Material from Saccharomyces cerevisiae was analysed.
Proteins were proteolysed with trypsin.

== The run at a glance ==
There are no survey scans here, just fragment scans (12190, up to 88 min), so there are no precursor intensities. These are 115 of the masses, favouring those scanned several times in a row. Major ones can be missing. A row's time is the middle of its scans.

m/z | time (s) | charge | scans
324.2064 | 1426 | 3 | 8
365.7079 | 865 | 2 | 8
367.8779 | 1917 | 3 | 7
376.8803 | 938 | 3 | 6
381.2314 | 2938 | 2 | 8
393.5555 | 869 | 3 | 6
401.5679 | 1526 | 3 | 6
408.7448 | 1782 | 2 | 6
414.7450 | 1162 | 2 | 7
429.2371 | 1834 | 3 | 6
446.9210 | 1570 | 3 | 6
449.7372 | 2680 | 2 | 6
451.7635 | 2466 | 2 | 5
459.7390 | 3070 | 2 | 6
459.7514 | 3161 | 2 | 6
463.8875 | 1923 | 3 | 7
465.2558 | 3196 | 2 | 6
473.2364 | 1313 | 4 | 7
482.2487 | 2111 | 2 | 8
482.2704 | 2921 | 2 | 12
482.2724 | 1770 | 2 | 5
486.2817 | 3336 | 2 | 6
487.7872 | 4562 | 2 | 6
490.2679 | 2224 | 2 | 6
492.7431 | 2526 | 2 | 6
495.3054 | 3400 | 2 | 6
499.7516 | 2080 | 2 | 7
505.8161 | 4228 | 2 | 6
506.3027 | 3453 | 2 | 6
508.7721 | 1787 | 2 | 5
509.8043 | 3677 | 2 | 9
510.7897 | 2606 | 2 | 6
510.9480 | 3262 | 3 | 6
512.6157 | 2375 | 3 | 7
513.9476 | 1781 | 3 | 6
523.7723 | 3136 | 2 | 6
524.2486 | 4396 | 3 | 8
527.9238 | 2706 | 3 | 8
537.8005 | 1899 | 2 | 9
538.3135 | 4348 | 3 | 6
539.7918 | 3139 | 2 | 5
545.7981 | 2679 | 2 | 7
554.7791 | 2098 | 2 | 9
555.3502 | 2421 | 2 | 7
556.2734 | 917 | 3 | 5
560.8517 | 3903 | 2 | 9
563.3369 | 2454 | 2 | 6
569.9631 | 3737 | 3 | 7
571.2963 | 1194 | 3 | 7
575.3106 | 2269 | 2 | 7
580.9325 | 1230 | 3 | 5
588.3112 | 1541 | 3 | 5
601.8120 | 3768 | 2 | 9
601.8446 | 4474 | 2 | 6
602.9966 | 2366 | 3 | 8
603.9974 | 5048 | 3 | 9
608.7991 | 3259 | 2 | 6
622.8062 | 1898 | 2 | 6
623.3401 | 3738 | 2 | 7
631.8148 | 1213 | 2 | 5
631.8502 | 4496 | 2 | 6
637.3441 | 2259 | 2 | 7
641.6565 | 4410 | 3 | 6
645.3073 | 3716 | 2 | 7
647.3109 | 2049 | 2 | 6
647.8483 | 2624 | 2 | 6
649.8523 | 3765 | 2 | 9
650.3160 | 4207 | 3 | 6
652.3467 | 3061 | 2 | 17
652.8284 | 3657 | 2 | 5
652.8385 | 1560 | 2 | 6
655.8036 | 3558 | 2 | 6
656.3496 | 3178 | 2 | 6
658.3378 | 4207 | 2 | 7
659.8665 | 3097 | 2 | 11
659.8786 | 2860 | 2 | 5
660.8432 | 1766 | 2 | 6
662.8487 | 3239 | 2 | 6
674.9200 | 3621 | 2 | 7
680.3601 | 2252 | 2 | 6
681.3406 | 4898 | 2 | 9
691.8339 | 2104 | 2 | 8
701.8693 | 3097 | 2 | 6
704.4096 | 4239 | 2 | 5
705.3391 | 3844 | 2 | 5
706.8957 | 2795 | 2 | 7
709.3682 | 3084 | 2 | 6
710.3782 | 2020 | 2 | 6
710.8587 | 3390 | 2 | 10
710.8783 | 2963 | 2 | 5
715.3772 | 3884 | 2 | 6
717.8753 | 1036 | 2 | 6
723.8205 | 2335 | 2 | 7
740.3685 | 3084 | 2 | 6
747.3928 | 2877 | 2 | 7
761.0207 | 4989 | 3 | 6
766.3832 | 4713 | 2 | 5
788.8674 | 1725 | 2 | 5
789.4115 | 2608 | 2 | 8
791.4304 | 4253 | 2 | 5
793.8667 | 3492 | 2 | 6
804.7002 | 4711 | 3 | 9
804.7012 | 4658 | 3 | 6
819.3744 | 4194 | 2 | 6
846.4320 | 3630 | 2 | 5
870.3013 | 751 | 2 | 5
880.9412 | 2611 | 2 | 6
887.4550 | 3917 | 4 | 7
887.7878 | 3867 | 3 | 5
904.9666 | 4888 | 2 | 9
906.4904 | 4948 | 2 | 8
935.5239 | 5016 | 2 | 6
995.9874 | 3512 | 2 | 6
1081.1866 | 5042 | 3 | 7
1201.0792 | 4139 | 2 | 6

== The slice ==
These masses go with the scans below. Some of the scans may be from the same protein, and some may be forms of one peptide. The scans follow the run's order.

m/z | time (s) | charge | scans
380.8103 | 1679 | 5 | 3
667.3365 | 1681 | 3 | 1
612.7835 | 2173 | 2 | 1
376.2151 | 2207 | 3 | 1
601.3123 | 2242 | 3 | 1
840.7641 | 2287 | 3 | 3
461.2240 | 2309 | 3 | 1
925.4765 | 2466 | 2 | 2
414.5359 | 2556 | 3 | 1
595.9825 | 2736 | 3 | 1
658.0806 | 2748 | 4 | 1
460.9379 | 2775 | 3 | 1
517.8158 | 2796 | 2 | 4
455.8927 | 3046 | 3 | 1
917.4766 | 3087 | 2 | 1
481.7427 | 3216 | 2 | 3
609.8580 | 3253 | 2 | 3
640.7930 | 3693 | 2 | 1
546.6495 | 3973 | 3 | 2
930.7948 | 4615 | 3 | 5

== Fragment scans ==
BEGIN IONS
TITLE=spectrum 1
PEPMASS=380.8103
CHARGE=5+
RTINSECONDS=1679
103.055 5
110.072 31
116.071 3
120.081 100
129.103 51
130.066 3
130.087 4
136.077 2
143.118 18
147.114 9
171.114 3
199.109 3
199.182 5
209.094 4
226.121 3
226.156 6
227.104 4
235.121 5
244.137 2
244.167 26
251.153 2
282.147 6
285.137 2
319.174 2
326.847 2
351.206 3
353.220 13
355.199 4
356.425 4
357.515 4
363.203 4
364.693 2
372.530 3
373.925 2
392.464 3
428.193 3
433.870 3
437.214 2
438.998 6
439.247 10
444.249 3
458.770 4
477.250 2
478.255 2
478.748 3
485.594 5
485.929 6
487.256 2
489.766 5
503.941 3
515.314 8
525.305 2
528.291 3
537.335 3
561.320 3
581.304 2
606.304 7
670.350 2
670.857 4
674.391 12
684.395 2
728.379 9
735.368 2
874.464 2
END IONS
Explained peaks: 147.11 (y1), 244.17 (y2), 444.25 (y4), 581.30 (y5), 728.38 (y6), 364.69 (y6 2+), 489.77 (y8 2+), 326.85 (y8 3+), 372.53 (y9 3+), 485.59 (y12 3+), 528.29 (y13 3+), 129.10 (y1-H2O), 130.09 (y1-NH3), 226.16 (y2-H2O), 355.20 (y3-H2O), 670.35 (y11-H2O 2+), 143.12 (internal-GI-CO), 171.11 (internal-GI), 199.11 (internal-PE-CO), 209.09 (internal-PE-H2O), 227.10 (internal-PE), 251.15 (internal-IH), 285.14 (internal-FH), 477.25 (internal-PEIH), 110.07 (H immonium), 120.08 (F immonium), 485.93 (y12 3+ isotope), 670.86 (y11-H2O 2+ isotope)
Leading candidate: FGIKPEIHHIFHAEPK 99%
Protein: Dolichyl-diphosphooligosaccharide--protein glycosyltransferase subunit SWP1 (SWP1, Q02795)

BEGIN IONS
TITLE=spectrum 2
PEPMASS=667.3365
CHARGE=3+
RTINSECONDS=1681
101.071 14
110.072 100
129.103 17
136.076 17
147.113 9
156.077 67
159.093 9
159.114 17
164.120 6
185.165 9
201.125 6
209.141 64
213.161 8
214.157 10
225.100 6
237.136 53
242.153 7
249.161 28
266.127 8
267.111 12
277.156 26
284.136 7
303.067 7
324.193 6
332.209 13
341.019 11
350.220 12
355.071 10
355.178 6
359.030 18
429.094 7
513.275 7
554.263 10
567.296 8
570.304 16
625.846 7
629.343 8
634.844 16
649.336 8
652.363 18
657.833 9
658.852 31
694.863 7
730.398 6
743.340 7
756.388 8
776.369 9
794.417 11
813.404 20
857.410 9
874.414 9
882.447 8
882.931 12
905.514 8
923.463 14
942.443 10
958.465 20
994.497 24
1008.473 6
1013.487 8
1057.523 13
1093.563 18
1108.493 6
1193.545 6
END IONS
Explained peaks: 156.08 (y1), 284.14 (y2), 355.18 (y3), 743.34 (y6), 1008.47 (y8), 1193.55 (y10), 776.37 (y14 2+), 882.45 (y16 2+), 237.14 (b2), 350.22 (b3), 629.34 (b12 2+), 694.86 (b13 2+), 266.13 (y2-H2O), 267.11 (y2-NH3), 923.46 (y17-NH3 2+), 332.21 (b3-H2O), 209.14 (a2), 185.17 (internal-VI-CO), 201.13 (internal-VT), 213.16 (internal-VI), 101.07 (Q immonium), 110.07 (H immonium), 159.09 (W immonium)
Leading candidate: HVIVTTGVGQHQMWAAQH 99%
Protein: Acetolactate synthase catalytic subunit, mitochondrial (ILV2, P07342)

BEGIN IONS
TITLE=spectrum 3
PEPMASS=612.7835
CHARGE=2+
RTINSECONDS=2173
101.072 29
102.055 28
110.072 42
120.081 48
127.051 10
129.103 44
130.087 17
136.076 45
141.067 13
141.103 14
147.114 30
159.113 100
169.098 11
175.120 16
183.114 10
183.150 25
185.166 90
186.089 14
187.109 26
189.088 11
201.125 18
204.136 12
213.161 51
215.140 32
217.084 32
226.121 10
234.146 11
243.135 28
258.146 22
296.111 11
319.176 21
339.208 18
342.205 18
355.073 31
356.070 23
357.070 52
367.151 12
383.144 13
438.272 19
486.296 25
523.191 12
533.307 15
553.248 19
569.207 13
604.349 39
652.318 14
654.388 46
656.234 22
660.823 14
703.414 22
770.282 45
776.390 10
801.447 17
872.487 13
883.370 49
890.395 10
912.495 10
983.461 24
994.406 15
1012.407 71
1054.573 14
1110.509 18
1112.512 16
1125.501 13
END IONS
Explained peaks: 147.11 (y1), 234.15 (y2), 383.14 (y3), 569.21 (y5), 656.23 (y6), 770.28 (y7), 883.37 (y8), 1012.41 (y9), 1125.50 (y10), 213.16 (b2), 342.21 (b3), 129.10 (y1-H2O), 130.09 (y1-NH3), 994.41 (y9-H2O), 185.17 (a2), 102.06 (E immonium)
Leading candidate: VLELNSGEC[Methylthio]SK 99%
Protein: Serine--tRNA ligase, mitochondrial (DIA4, P38705)

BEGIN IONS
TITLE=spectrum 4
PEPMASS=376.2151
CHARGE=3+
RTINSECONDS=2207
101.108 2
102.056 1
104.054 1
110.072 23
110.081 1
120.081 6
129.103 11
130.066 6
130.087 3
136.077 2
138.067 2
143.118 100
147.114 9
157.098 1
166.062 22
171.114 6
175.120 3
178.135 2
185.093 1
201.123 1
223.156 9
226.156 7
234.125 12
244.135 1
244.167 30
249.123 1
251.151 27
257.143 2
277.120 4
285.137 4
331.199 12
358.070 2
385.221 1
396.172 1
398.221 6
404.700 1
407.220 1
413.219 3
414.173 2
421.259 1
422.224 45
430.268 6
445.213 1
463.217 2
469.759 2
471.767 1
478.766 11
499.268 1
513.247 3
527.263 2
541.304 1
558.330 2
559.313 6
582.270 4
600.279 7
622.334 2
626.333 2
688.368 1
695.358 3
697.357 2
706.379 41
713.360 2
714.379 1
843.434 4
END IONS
Explained peaks: 147.11 (y1), 244.17 (y2), 331.20 (y3), 430.27 (y4), 559.31 (y5), 706.38 (y6), 843.43 (y7), 422.22 (y7 2+), 478.77 (y8 2+), 171.11 (b2), 421.26 (b4), 129.10 (y1-H2O), 130.09 (y1-NH3), 226.16 (y2-H2O), 157.10 (y3-H2O 2+), 541.30 (y5-H2O), 688.37 (y6-H2O), 413.22 (y7-H2O 2+), 469.76 (y8-H2O 2+), 143.12 (a2), 185.09 (internal-SP), 223.16 (internal-IH-CO), 249.12 (internal-FE-CO), 251.15 (internal-IH), 257.14 (internal-HF-CO), 277.12 (internal-FE), 285.14 (internal-HF), 398.22 (internal-IHF), 463.22 (internal-FEVS), 513.25 (internal-HFEV), 527.26 (internal-IHFE), 101.11 (K immonium), 102.06 (E immonium), 110.07 (H immonium), 120.08 (F immonium)
Leading candidate: GIIHFEVSPK 99%
Protein: Acetolactate synthase catalytic subunit, mitochondrial (ILV2, P07342)

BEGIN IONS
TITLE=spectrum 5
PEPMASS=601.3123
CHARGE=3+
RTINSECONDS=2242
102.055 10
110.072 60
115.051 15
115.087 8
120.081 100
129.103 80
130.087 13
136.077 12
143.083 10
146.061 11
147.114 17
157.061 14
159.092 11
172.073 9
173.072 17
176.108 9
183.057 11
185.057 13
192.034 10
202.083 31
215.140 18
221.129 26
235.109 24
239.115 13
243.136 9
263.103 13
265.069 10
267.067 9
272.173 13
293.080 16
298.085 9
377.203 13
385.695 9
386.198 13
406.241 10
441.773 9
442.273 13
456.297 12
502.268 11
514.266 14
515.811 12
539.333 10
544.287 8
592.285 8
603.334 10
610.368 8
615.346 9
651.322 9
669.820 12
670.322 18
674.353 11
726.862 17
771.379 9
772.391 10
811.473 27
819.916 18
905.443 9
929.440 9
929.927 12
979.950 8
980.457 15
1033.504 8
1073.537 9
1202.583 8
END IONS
Explained peaks: 272.17 (y2), 456.30 (y4), 603.33 (y5), 243.14 (b2), 514.27 (b9 2+), 539.33 (y5-CH4SO), 610.37 (y6-CH4SO), 215.14 (a2), 102.06 (E immonium), 110.07 (H immonium), 136.08 (Y immonium)
Leading candidate: LEYVHTLNGTAM[Oxidation]AIPR 90%
Protein: Serine--tRNA ligase, mitochondrial (DIA4, P38705)

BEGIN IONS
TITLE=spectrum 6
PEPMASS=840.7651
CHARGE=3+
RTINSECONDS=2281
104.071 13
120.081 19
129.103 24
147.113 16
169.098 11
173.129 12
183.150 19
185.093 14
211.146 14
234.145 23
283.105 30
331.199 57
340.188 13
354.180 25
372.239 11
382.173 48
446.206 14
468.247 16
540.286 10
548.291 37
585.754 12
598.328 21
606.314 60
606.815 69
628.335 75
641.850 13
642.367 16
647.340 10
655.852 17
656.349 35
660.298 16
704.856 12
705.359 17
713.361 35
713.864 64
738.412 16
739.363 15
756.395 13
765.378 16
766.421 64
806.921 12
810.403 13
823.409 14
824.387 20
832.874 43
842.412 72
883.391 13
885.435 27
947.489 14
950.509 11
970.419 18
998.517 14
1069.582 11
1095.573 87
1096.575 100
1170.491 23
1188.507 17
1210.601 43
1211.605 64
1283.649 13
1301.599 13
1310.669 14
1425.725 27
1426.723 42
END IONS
Explained peaks: 147.11 (y1), 234.15 (y2), 331.20 (y3), 628.34 (y6), 756.40 (y7), 885.44 (y8), 998.52 (y9), 1095.57 (y10), 548.29 (y10 2+), 1210.60 (y11), 372.24 (b3), 598.33 (b5), 766.42 (b7), 950.51 (b9), 1211.61 (b11), 606.31 (b11 2+), 1310.67 (b12), 655.85 (b12 2+), 1425.73 (b13), 713.36 (b13 2+), 129.10 (y1-H2O), 739.36 (y7-NH3), 540.29 (b10-H2O 2+), 647.34 (b12-NH3 2+), 704.86 (b13-NH3 2+), 169.10 (internal-PA), 183.15 (internal-PL-CO), 185.09 (internal-PS), 211.15 (internal-PL), 340.19 (internal-PLE), 446.21 (internal-PSFN), 468.25 (internal-PLEQ), 660.30 (internal-PSFNVD), 120.08 (F immonium), 606.82 (b11 2+ isotope), 705.36 (b13-NH3 2+ isotope), 1096.58 (y10 isotope), 1426.72 (b13 isotope)
Leading candidate: SKRPEPAPSFNVDPLEQPAEPSK 99%
Protein: Acetolactate synthase catalytic subunit, mitochondrial (ILV2, P07342)

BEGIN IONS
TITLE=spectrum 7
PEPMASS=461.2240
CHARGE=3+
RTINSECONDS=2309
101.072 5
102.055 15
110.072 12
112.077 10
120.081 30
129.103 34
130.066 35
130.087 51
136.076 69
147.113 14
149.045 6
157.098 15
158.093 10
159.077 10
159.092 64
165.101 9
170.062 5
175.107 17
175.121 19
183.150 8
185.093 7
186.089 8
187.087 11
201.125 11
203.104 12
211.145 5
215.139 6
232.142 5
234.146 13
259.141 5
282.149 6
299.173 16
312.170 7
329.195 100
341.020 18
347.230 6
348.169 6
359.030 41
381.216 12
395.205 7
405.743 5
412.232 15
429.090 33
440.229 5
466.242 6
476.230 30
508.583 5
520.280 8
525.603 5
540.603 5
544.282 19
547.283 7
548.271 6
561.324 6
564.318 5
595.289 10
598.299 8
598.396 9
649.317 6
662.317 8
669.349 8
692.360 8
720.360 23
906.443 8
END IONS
Explained peaks: 175.12 (y1), 232.14 (y2), 329.20 (y3), 165.10 (y3 2+), 476.23 (y4), 662.32 (y5), 520.28 (b4), 649.32 (b5), 720.36 (b6), 906.44 (b7), 158.09 (y1-NH3), 312.17 (y3-NH3), 412.23 (y4-CH4SO), 669.35 (y6-CH4SO), 102.06 (E immonium), 136.08 (Y immonium), 159.09 (W immonium)
Leading candidate: KYDIEAWM[Oxidation]PGR 99%
Protein: Serine--tRNA ligase, mitochondrial (DIA4, P38705)

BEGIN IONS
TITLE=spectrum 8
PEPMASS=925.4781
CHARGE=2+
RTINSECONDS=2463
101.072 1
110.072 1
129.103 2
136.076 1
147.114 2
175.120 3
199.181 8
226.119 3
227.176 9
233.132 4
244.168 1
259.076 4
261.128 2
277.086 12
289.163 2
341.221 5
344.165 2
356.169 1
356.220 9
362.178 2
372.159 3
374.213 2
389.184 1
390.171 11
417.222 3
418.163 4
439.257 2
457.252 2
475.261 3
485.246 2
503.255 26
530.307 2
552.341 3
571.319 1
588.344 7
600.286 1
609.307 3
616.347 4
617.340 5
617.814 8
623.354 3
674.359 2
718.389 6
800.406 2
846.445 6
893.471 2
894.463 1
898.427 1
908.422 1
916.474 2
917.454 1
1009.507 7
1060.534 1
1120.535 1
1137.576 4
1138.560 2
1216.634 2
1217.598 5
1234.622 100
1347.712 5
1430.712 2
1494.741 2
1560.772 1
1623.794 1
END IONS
Explained peaks: 175.12 (y1), 289.16 (y2), 417.22 (y3), 530.31 (y4), 617.34 (y5), 718.39 (y6), 846.45 (y7), 1009.51 (y8), 1137.58 (y9), 1234.62 (y10), 617.81 (y10 2+), 1347.71 (y11), 674.36 (y11 2+), 1494.74 (y12), 1623.79 (y13), 227.18 (b2), 356.22 (b3), 503.26 (b4), 616.35 (b5), 1120.54 (y9-NH3), 1217.60 (y10-NH3), 609.31 (y10-NH3 2+), 439.26 (b4-CH4SO), 485.25 (b4-H2O), 552.34 (b5-CH4SO), 199.18 (a2), 475.26 (a4), 588.34 (a5), 916.47 (p-H2O 2+), 226.12 (internal-PQ), 233.13 (internal-M[Oxidation]I-CO), 259.08 (internal-EM[Oxidation]-H2O), 261.13 (internal-M[Oxidation]I), 277.09 (internal-EM[Oxidation]), 372.16 (internal-IEM[Oxidation]-H2O), 389.18 (internal-PQY), 390.17 (internal-IEM[Oxidation]), 101.07 (Q immonium), 136.08 (Y immonium)
Leading candidate: IIEM[Oxidation]IPQYQTSIQNR 99%
Protein: Serine--tRNA ligase, mitochondrial (DIA4, P38705)

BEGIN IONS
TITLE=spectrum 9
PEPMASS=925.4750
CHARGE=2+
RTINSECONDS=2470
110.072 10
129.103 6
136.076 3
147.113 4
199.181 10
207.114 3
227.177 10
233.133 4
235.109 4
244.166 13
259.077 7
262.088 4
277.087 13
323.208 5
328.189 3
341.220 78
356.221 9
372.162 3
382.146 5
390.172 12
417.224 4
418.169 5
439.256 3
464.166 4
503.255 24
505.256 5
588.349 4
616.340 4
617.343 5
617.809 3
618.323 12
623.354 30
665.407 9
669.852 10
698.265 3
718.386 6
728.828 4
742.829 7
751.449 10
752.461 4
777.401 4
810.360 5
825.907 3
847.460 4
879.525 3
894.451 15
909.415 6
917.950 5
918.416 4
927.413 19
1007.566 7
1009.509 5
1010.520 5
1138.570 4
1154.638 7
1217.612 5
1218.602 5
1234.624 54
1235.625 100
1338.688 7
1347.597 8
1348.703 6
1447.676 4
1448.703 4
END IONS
The same precursor as scan 8 and at about the same time. Recurring here: that scan's b4, b5, y3, y5, y6, y8, y10 and y10 2+.
Explained peaks: 417.22 (y3), 617.34 (y5), 718.39 (y6), 1009.51 (y8), 505.26 (y8 2+), 1234.62 (y10), 617.81 (y10 2+), 227.18 (b2), 356.22 (b3), 503.26 (b4), 616.34 (b5), 1217.61 (y10-NH3), 439.26 (b4-CH4SO), 199.18 (a2), 588.35 (a5), 372.16 (internal-IEM[Oxidation]-H2O), 390.17 (internal-IEM[Oxidation]), 136.08 (Y immonium), 1010.52 (y8 isotope)
Leading candidate: IIEM[Oxidation]IPQYQTSIQNR 99%
Protein: Serine--tRNA ligase, mitochondrial (DIA4, P38705)

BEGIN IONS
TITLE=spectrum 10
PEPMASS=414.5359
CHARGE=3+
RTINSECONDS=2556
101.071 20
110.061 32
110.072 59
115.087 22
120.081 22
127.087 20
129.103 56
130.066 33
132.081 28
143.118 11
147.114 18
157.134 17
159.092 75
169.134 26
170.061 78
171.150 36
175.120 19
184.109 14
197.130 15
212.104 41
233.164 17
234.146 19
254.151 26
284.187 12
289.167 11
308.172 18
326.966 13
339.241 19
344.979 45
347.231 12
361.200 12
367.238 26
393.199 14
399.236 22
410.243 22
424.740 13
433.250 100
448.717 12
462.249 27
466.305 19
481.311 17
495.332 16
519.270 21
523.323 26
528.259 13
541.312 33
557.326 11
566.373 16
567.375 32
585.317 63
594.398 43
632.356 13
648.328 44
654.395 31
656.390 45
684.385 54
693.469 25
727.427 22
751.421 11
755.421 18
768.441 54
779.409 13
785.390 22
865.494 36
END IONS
Explained peaks: 175.12 (y1), 361.20 (y2), 462.25 (y3), 648.33 (y4), 785.39 (y5), 393.20 (y5 2+), 528.26 (y8 2+), 448.72 (y6-NH3 2+), 101.07 (Q immonium), 110.07 (H immonium), 159.09 (W immonium)
Leading candidate: WAAQHWTWR 95%
Protein: Acetolactate synthase catalytic subunit, mitochondrial (ILV2, P07342)

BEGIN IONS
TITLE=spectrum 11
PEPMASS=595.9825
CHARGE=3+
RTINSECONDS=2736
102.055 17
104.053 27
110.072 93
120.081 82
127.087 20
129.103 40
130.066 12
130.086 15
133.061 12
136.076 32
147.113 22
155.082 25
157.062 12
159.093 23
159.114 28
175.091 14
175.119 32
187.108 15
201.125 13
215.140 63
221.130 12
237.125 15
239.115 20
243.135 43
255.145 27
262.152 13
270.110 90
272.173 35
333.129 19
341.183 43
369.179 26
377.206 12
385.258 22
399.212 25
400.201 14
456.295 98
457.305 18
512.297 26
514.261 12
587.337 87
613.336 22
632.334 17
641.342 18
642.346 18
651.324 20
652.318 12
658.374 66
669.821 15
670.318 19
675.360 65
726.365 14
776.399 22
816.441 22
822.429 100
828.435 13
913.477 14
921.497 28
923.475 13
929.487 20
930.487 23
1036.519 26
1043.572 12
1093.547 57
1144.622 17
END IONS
Compared with scan 5, this peptide measures about 15.99 Da lighter. The peaks in common include scan 5's b2, b9 2+, y2 and y4. Moved by the same mass: that scan's y5 to 587.34.
Explained peaks: 175.12 (y1), 272.17 (y2), 385.26 (y3), 456.30 (y4), 587.34 (y5), 658.37 (y6), 816.44 (y8), 930.49 (y9), 1043.57 (y10), 1144.62 (y11), 641.34 (y12 2+), 243.14 (b2), 514.26 (b9 2+), 255.15 (y2-NH3), 632.33 (y12-H2O 2+), 215.14 (a2), 400.20 (internal-YVH), 102.06 (E immonium), 104.05 (M immonium), 110.07 (H immonium), 136.08 (Y immonium)
Leading candidate: LEYVHTLNGTAMAIPR 99%
Protein: Serine--tRNA ligase, mitochondrial (DIA4, P38705)

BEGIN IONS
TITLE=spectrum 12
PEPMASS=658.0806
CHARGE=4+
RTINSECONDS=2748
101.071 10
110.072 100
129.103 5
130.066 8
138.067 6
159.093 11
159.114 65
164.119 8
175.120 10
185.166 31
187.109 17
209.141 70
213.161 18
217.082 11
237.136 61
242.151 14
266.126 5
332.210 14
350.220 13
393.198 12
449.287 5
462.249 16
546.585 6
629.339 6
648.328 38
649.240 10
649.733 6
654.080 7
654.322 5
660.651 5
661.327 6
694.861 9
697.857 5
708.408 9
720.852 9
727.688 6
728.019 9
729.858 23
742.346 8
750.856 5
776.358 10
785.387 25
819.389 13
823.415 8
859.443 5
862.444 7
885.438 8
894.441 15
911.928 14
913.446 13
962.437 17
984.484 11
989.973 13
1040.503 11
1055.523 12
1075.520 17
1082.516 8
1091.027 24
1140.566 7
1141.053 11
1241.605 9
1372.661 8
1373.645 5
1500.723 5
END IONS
Compared with scan 2, the neutral mass is about 629.31 Da heavier. Recurring here: that scan's b2, b3, b12 2+ and b13 2+. Shifted by that mass, divided by the ion's charge: scan 2's y1 to 785.39 (y5 here), y2 to 913.45 (y6 here), y3 to 984.48 (y7 here), y6 to 1372.66 (y10 here), y14 2+ to 1091.03 (y18 2+ here).
Explained peaks: 175.12 (y1), 462.25 (y3), 648.33 (y4), 785.39 (y5), 393.20 (y5 2+), 913.45 (y6), 984.48 (y7), 1055.52 (y8), 1241.61 (y9), 1372.66 (y10), 1500.72 (y11), 750.86 (y11 2+), 819.39 (y12 2+), 546.59 (y12 3+), 911.93 (y14 2+), 989.97 (y16 2+), 1040.50 (y17 2+), 1091.03 (y18 2+), 727.69 (y18 3+), 1140.57 (y19 2+), 237.14 (b2), 350.22 (b3), 449.29 (b4), 708.41 (b7), 629.34 (b12 2+), 694.86 (b13 2+), 823.42 (b15 2+), 661.33 (b18 3+), 742.35 (y11-NH3 2+), 1082.52 (y18-NH3 2+), 332.21 (b3-H2O), 1075.52 (b19-H2O 2+), 209.14 (a2), 185.17 (internal-VI-CO), 213.16 (internal-VI), 266.13 (internal-QH), 101.07 (Q immonium), 110.07 (H immonium), 159.09 (W immonium), 728.02 (y18 3+ isotope)
Leading candidate: HVIVTTGVGQHQMWAAQHWTWR 99%
Protein: Acetolactate synthase catalytic subunit, mitochondrial (ILV2, P07342)

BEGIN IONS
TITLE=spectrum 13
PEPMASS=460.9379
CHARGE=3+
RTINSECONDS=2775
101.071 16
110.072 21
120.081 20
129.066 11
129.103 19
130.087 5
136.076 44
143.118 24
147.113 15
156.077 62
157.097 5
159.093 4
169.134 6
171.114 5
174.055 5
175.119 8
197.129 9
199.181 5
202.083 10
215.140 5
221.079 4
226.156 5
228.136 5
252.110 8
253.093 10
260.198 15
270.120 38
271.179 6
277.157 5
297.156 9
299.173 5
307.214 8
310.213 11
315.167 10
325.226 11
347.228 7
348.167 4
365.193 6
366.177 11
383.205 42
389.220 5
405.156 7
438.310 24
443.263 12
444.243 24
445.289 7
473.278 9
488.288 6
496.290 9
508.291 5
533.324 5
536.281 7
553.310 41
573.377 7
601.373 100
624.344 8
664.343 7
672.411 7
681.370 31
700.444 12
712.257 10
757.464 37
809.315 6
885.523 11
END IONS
Explained peaks: 156.08 (y1), 270.12 (y2), 383.21 (y3), 496.29 (y4), 553.31 (y5), 277.16 (y5 2+), 624.34 (y6), 681.37 (y7), 226.16 (b2), 325.23 (b3), 438.31 (b4), 601.37 (b5), 700.44 (b6), 757.46 (b7), 885.52 (b9), 443.26 (b9 2+), 252.11 (y2-H2O), 253.09 (y2-NH3), 365.19 (y3-H2O), 366.18 (y3-NH3), 536.28 (y5-NH3), 664.34 (y7-NH3), 307.21 (b3-H2O), 573.38 (a5), 101.07 (internal-GA-CO), 129.07 (internal-GA), 129.10 (internal-VG-CO), 143.12 (internal-GI-CO), 157.10 (internal-VG), 169.13 (internal-PV-CO), 171.11 (internal-GI), 197.13 (internal-PV), 228.14 (internal-LN), 299.17 (internal-GAGI), 310.21 (internal-PVL), 473.28 (internal-PVLY), 110.07 (H immonium), 136.08 (Y immonium)
Leading candidate: KPVLYVGAGILNH 99%
Protein: Acetolactate synthase catalytic subunit, mitochondrial (ILV2, P07342)

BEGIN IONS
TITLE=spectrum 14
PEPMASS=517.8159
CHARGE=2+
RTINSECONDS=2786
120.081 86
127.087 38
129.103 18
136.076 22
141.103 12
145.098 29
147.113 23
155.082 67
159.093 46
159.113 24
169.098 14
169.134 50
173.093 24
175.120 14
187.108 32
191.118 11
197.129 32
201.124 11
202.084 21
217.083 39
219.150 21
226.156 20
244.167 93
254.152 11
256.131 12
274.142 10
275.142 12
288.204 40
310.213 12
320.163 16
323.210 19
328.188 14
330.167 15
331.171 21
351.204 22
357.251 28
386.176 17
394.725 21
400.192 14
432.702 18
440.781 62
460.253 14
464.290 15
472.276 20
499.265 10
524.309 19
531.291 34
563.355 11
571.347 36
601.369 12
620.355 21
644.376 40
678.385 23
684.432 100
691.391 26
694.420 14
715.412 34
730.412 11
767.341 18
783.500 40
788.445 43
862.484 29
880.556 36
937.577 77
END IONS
Explained peaks: 147.11 (y1), 244.17 (y2), 357.25 (y3), 472.28 (y4), 571.35 (y5), 684.43 (y6), 783.50 (y7), 880.56 (y8), 440.78 (y8 2+), 937.58 (y9), 155.08 (b2), 351.20 (b4), 464.29 (b5), 563.36 (b6), 678.39 (b7), 129.10 (y1-H2O), 226.16 (y2-H2O), 127.09 (a2), 323.21 (a4), 254.15 (internal-GPV), 310.21 (internal-PVL), 328.19 (internal-LVD), 524.31 (internal-PVLVD)
Leading candidate: PGPVLVDLPK 99%
Protein: Acetolactate synthase catalytic subunit, mitochondrial (ILV2, P07342)

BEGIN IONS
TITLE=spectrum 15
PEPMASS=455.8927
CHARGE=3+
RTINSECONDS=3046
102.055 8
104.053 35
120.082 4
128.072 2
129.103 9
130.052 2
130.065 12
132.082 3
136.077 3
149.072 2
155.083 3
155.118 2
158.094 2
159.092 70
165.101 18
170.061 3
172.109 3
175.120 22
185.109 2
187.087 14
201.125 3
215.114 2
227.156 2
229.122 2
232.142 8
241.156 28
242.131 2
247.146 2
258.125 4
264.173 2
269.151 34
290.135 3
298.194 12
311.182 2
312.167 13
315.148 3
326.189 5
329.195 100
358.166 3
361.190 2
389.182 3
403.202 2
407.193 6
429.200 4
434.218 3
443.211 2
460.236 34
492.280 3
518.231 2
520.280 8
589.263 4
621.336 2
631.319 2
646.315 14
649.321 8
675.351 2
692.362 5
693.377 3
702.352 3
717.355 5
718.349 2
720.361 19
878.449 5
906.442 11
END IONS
Compared with scan 7, this peptide measures about 15.99 Da lighter. Shared peaks include scan 7's b4, b5, b6, b7, y1, y2, y3 and y3 2+. Moved by the same mass: that scan's y4 to 460.24, y5 to 646.32.
Explained peaks: 175.12 (y1), 232.14 (y2), 329.20 (y3), 165.10 (y3 2+), 460.24 (y4), 646.32 (y5), 717.36 (y6), 407.19 (b3), 520.28 (b4), 649.32 (b5), 720.36 (b6), 906.44 (b7), 158.09 (y1-NH3), 215.11 (y2-NH3), 311.18 (y3-H2O), 312.17 (y3-NH3), 443.21 (y4-NH3), 315.15 (y5-NH3 2+), 389.18 (b3-H2O), 631.32 (b5-H2O), 702.35 (b6-H2O), 264.17 (a2), 492.28 (a4), 692.36 (a6), 878.45 (a7), 155.08 (internal-PG), 258.13 (internal-AW), 358.17 (internal-DIE), 429.20 (internal-DIEA), 102.06 (E immonium), 104.05 (M immonium), 136.08 (Y immonium), 159.09 (W immonium)
Leading candidate: KYDIEAWMPGR 99%
Protein: Serine--tRNA ligase, mitochondrial (DIA4, P38705)

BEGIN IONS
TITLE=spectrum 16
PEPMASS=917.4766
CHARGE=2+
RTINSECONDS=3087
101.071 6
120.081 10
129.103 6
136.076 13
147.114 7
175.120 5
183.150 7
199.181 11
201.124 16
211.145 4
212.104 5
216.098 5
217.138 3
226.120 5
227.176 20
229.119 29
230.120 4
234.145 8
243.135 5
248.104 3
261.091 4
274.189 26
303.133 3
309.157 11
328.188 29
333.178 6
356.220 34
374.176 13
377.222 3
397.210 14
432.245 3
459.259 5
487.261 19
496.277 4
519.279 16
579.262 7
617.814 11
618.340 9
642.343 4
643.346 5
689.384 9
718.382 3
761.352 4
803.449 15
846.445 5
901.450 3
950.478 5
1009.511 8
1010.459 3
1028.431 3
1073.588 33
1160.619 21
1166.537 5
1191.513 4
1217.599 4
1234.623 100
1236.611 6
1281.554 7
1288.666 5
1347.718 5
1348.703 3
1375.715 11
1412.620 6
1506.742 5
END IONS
Against scan 9, the neutral mass is about 16.00 Da lighter. Recurring here: that scan's b2, b3, y6, y8, y10 and y10 2+. Shifted by that mass: that scan's b4 to 487.26.
Explained peaks: 175.12 (y1), 718.38 (y6), 846.45 (y7), 1009.51 (y8), 1234.62 (y10), 617.81 (y10 2+), 1347.72 (y11), 227.18 (b2), 356.22 (b3), 487.26 (b4), 1217.60 (y10-NH3), 199.18 (a2), 374.18 (internal-IEM), 101.07 (Q immonium), 136.08 (Y immonium)
Leading candidate: IIEMIPQYQTSIQNR 99%
Protein: Serine--tRNA ligase, mitochondrial (DIA4, P38705)

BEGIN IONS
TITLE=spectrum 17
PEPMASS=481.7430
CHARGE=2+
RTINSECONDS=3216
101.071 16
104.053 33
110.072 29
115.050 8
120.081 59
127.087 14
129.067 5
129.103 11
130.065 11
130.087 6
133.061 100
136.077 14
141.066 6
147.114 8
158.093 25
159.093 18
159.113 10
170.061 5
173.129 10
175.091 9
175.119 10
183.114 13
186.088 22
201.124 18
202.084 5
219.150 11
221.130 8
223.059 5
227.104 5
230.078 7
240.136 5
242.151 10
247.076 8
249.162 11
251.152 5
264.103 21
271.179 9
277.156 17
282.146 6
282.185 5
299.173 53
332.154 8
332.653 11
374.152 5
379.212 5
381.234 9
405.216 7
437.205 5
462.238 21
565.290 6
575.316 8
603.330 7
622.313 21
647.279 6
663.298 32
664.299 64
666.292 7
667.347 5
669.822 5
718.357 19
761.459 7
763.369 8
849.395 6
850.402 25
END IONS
Explained peaks: 175.12 (y1), 437.21 (y3), 663.30 (y5), 332.15 (y5 2+), 849.40 (y7), 201.12 (b2), 158.09 (y1-NH3), 271.18 (y2-NH3), 183.11 (b2-H2O), 282.19 (b3-H2O), 173.13 (a2)
Leading candidate: ISVPEC[Methylthio]LR 90%
Protein: Serine--tRNA ligase, mitochondrial (DIA4, P38705)

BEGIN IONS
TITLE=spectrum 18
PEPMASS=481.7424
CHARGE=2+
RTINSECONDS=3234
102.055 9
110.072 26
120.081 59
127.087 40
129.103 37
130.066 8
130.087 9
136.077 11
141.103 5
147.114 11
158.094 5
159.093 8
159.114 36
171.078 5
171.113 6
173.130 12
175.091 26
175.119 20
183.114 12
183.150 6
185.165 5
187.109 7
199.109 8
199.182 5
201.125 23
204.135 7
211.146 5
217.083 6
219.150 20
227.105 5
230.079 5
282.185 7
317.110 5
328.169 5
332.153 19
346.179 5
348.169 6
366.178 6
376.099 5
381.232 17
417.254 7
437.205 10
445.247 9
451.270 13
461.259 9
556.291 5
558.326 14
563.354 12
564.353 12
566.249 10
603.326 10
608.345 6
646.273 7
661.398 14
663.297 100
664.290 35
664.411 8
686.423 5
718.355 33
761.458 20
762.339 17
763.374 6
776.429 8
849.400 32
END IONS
Same precursor as scan 17 and at about the same time. Recurring here: that scan's b2, y1, y3, y5, y5 2+ and y7.
Explained peaks: 175.12 (y1), 437.21 (y3), 566.25 (y4), 663.30 (y5), 332.15 (y5 2+), 849.40 (y7), 201.13 (b2), 158.09 (y1-NH3), 646.27 (y5-NH3), 183.11 (b2-H2O), 282.19 (b3-H2O), 173.13 (a2), 376.10 (internal-PEC[Methylthio]), 102.06 (E immonium)
Leading candidate: ISVPEC[Methylthio]LR 99%
Protein: Serine--tRNA ligase, mitochondrial (DIA4, P38705)

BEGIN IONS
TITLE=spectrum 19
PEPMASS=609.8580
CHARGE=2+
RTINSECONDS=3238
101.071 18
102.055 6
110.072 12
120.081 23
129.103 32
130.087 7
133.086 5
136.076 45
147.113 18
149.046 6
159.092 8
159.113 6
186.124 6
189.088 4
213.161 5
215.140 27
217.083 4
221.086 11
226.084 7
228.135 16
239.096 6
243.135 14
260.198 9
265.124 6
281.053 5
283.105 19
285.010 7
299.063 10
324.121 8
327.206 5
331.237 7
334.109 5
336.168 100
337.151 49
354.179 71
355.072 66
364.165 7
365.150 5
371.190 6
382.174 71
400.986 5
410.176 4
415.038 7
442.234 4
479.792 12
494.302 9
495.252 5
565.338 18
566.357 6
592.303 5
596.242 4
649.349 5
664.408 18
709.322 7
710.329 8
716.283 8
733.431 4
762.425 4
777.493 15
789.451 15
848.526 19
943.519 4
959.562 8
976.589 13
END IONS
Explained peaks: 147.11 (y1), 260.20 (y2), 331.24 (y3), 494.30 (y4), 565.34 (y5), 664.41 (y6), 777.49 (y7), 848.53 (y8), 976.59 (y9), 243.14 (b2), 371.19 (b3), 442.23 (b4), 129.10 (y1-H2O), 130.09 (y1-NH3), 959.56 (y9-NH3), 215.14 (a2), 101.07 (Q immonium), 102.06 (E immonium), 136.08 (Y immonium)
Leading candidate: LEQALVAYALK 99%
Protein: Serine--tRNA ligase, mitochondrial (DIA4, P38705)

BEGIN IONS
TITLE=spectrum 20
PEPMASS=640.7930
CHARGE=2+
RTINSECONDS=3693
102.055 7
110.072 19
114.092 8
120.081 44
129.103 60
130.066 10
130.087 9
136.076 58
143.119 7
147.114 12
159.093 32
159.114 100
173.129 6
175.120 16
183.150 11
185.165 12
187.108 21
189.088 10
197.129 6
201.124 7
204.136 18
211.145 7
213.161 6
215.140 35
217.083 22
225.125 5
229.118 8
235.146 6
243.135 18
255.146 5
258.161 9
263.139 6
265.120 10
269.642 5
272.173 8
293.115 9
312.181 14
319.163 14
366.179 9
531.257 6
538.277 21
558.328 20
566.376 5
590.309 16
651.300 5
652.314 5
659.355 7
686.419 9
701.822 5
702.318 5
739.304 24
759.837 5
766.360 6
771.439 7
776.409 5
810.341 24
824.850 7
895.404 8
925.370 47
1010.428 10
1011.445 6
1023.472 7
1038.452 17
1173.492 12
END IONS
Explained peaks: 175.12 (y1), 272.17 (y2), 590.31 (y5), 739.30 (y6), 810.34 (y7), 925.37 (y8), 1038.45 (y9), 243.14 (b2), 255.15 (y2-NH3), 225.13 (b2-H2O), 102.06 (a1), 215.14 (a2), 120.08 (F immonium)
Leading candidate: ELIDAC[Methylthio]GFNPR 99%
Protein: Serine--tRNA ligase, mitochondrial (DIA4, P38705)
Probable co-eluting peptide: VLKPGGTFAVYEWVMTDKYDENNPEHR [z=5] - 213.16 (b2), 312.18 (y2), 538.28 (y4), 652.31 (y5), 766.36 (y6), 895.40 (y7), 1010.43 (y8), 1173.49 (y9)

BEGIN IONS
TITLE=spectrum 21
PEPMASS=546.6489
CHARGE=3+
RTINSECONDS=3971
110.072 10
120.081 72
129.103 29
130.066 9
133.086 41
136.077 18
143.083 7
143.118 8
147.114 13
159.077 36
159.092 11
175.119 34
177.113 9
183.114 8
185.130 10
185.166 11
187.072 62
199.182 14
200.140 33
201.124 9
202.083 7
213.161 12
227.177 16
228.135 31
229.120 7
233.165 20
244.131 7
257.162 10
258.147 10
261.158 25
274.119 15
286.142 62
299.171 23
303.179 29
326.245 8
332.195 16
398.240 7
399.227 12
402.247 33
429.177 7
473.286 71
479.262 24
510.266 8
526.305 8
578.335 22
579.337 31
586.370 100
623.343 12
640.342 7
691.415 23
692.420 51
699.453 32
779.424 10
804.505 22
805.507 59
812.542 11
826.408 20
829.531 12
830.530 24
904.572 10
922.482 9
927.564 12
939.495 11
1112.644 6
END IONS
Explained peaks: 175.12 (y1), 303.18 (y3), 402.25 (y4), 473.29 (y5), 586.37 (y6), 699.45 (y7), 812.54 (y8), 927.56 (y9), 1112.64 (y11), 228.14 (b2), 299.17 (b3), 398.24 (b4), 526.31 (b5), 640.34 (b6), 826.41 (b8), 939.50 (b9), 200.14 (a2), 429.18 (internal-QNAD)
Leading candidate: NLAVQNADLIIAVGAR 99%
Protein: Acetolactate synthase catalytic subunit, mitochondrial (ILV2, P07342)

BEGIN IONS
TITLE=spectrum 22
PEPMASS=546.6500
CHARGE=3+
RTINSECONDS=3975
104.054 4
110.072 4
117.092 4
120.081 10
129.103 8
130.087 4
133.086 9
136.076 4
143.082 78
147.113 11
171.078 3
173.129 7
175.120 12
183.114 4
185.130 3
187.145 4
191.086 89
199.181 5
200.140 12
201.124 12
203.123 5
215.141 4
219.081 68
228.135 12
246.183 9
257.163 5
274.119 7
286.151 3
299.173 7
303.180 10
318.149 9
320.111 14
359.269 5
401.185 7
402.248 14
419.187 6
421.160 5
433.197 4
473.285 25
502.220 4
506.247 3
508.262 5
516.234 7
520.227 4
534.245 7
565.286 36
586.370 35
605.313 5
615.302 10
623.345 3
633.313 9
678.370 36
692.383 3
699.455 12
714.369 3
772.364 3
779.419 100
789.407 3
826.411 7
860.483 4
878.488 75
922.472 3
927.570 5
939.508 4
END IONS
Same precursor as scan 21 and at about the same time. Shared peaks include scan 21's b8, y1, y3, y4, y5, y6, y7 and y9.
Explained peaks: 175.12 (y1), 303.18 (y3), 402.25 (y4), 473.29 (y5), 586.37 (y6), 699.46 (y7), 927.57 (y9), 228.14 (b2), 299.17 (b3), 826.41 (b8), 286.15 (y3-NH3), 922.47 (b9-NH3), 200.14 (a2)
Leading candidate: NLAVQNADLIIAVGAR 99%
Protein: Acetolactate synthase catalytic subunit, mitochondrial (ILV2, P07342)

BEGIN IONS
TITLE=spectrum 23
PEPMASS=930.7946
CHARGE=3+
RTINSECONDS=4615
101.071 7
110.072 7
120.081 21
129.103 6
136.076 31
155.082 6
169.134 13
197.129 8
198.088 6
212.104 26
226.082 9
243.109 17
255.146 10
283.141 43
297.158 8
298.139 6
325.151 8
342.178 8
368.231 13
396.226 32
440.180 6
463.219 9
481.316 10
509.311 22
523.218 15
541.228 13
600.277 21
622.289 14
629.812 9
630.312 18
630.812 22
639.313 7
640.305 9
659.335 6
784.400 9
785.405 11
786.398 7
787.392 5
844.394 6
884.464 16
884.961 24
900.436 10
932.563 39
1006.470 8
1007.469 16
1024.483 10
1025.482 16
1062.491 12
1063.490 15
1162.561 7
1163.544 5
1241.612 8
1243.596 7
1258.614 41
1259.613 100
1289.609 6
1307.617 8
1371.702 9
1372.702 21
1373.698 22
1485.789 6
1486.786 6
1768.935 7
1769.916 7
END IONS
Explained peaks: 463.22 (y4), 600.28 (y5), 784.40 (y7), 1062.49 (y9), 1258.61 (y11), 629.81 (y11 2+), 1371.70 (y12), 243.11 (b2), 342.18 (b3), 1024.48 (b9), 129.10 (y1-H2O), 226.08 (b2-NH3), 325.15 (b3-NH3), 440.18 (b4-NH3), 541.23 (b5-NH3), 639.31 (b6-H2O), 640.31 (b6-NH3), 844.39 (b8-NH3), 1006.47 (b9-H2O), 101.07 (a1), 212.10 (internal-PGG), 283.14 (internal-PGGA), 396.23 (internal-PGGAI), 509.31 (internal-PGGAIL), 110.07 (H immonium), 120.08 (F immonium), 136.08 (Y immonium), 1063.49 (y9 isotope)
Leading candidate: QNVDTVFGYPGGAILPVYDAIHNSDK 90%
Protein: Acetolactate synthase catalytic subunit, mitochondrial (ILV2, P07342)

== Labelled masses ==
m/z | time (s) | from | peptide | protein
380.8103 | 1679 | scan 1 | FGIKPEIHHIFHAEPK | SWP1
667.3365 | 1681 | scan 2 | HVIVTTGVGQHQMWAAQH | ILV2
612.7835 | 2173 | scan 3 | VLELNSGEC[Methylthio]SK | DIA4
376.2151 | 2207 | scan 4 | GIIHFEVSPK | ILV2
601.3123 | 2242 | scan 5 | LEYVHTLNGTAM[Oxidation]AIPR | DIA4
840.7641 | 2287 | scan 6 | SKRPEPAPSFNVDPLEQPAEPSK | ILV2
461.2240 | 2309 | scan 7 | KYDIEAWM[Oxidation]PGR | DIA4
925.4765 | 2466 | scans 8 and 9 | IIEM[Oxidation]IPQYQTSIQNR | DIA4
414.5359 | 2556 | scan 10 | WAAQHWTWR | ILV2
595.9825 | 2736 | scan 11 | LEYVHTLNGTAMAIPR | DIA4
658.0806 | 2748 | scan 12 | HVIVTTGVGQHQMWAAQHWTWR | ILV2
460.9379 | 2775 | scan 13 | KPVLYVGAGILNH | ILV2
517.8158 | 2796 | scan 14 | PGPVLVDLPK | ILV2
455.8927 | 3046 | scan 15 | KYDIEAWMPGR | DIA4
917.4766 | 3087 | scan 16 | IIEMIPQYQTSIQNR | DIA4
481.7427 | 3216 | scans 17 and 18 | ISVPEC[Methylthio]LR | DIA4
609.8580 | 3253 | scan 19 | LEQALVAYALK | DIA4
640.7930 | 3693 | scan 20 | ELIDAC[Methylthio]GFNPR | DIA4
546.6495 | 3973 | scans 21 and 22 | NLAVQNADLIIAVGAR | ILV2
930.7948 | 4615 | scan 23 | QNVDTVFGYPGGAILPVYDAIHNSDK | ILV2

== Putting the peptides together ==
- Scans 2, 4, 6, 10, 12, 13, 14, 21, 22 and 23: 9 peptides of Acetolactate synthase catalytic subunit, mitochondrial (ILV2, P07342). These scans cover residues 52-74, 105-130, 242-251, 301-313, 361-376, 402-411 and 490-511 of its 687 residues.
- Scans 3, 5, 7, 8, 9, 11, 15, 16, 17, 18, 19 and 20: 7 peptides of Serine--tRNA ligase, mitochondrial (DIA4, P38705). These scans cover residues 26-40, 191-201, 220-230, 264-274, 356-366, 398-413 and 430-437 of its 446 residues.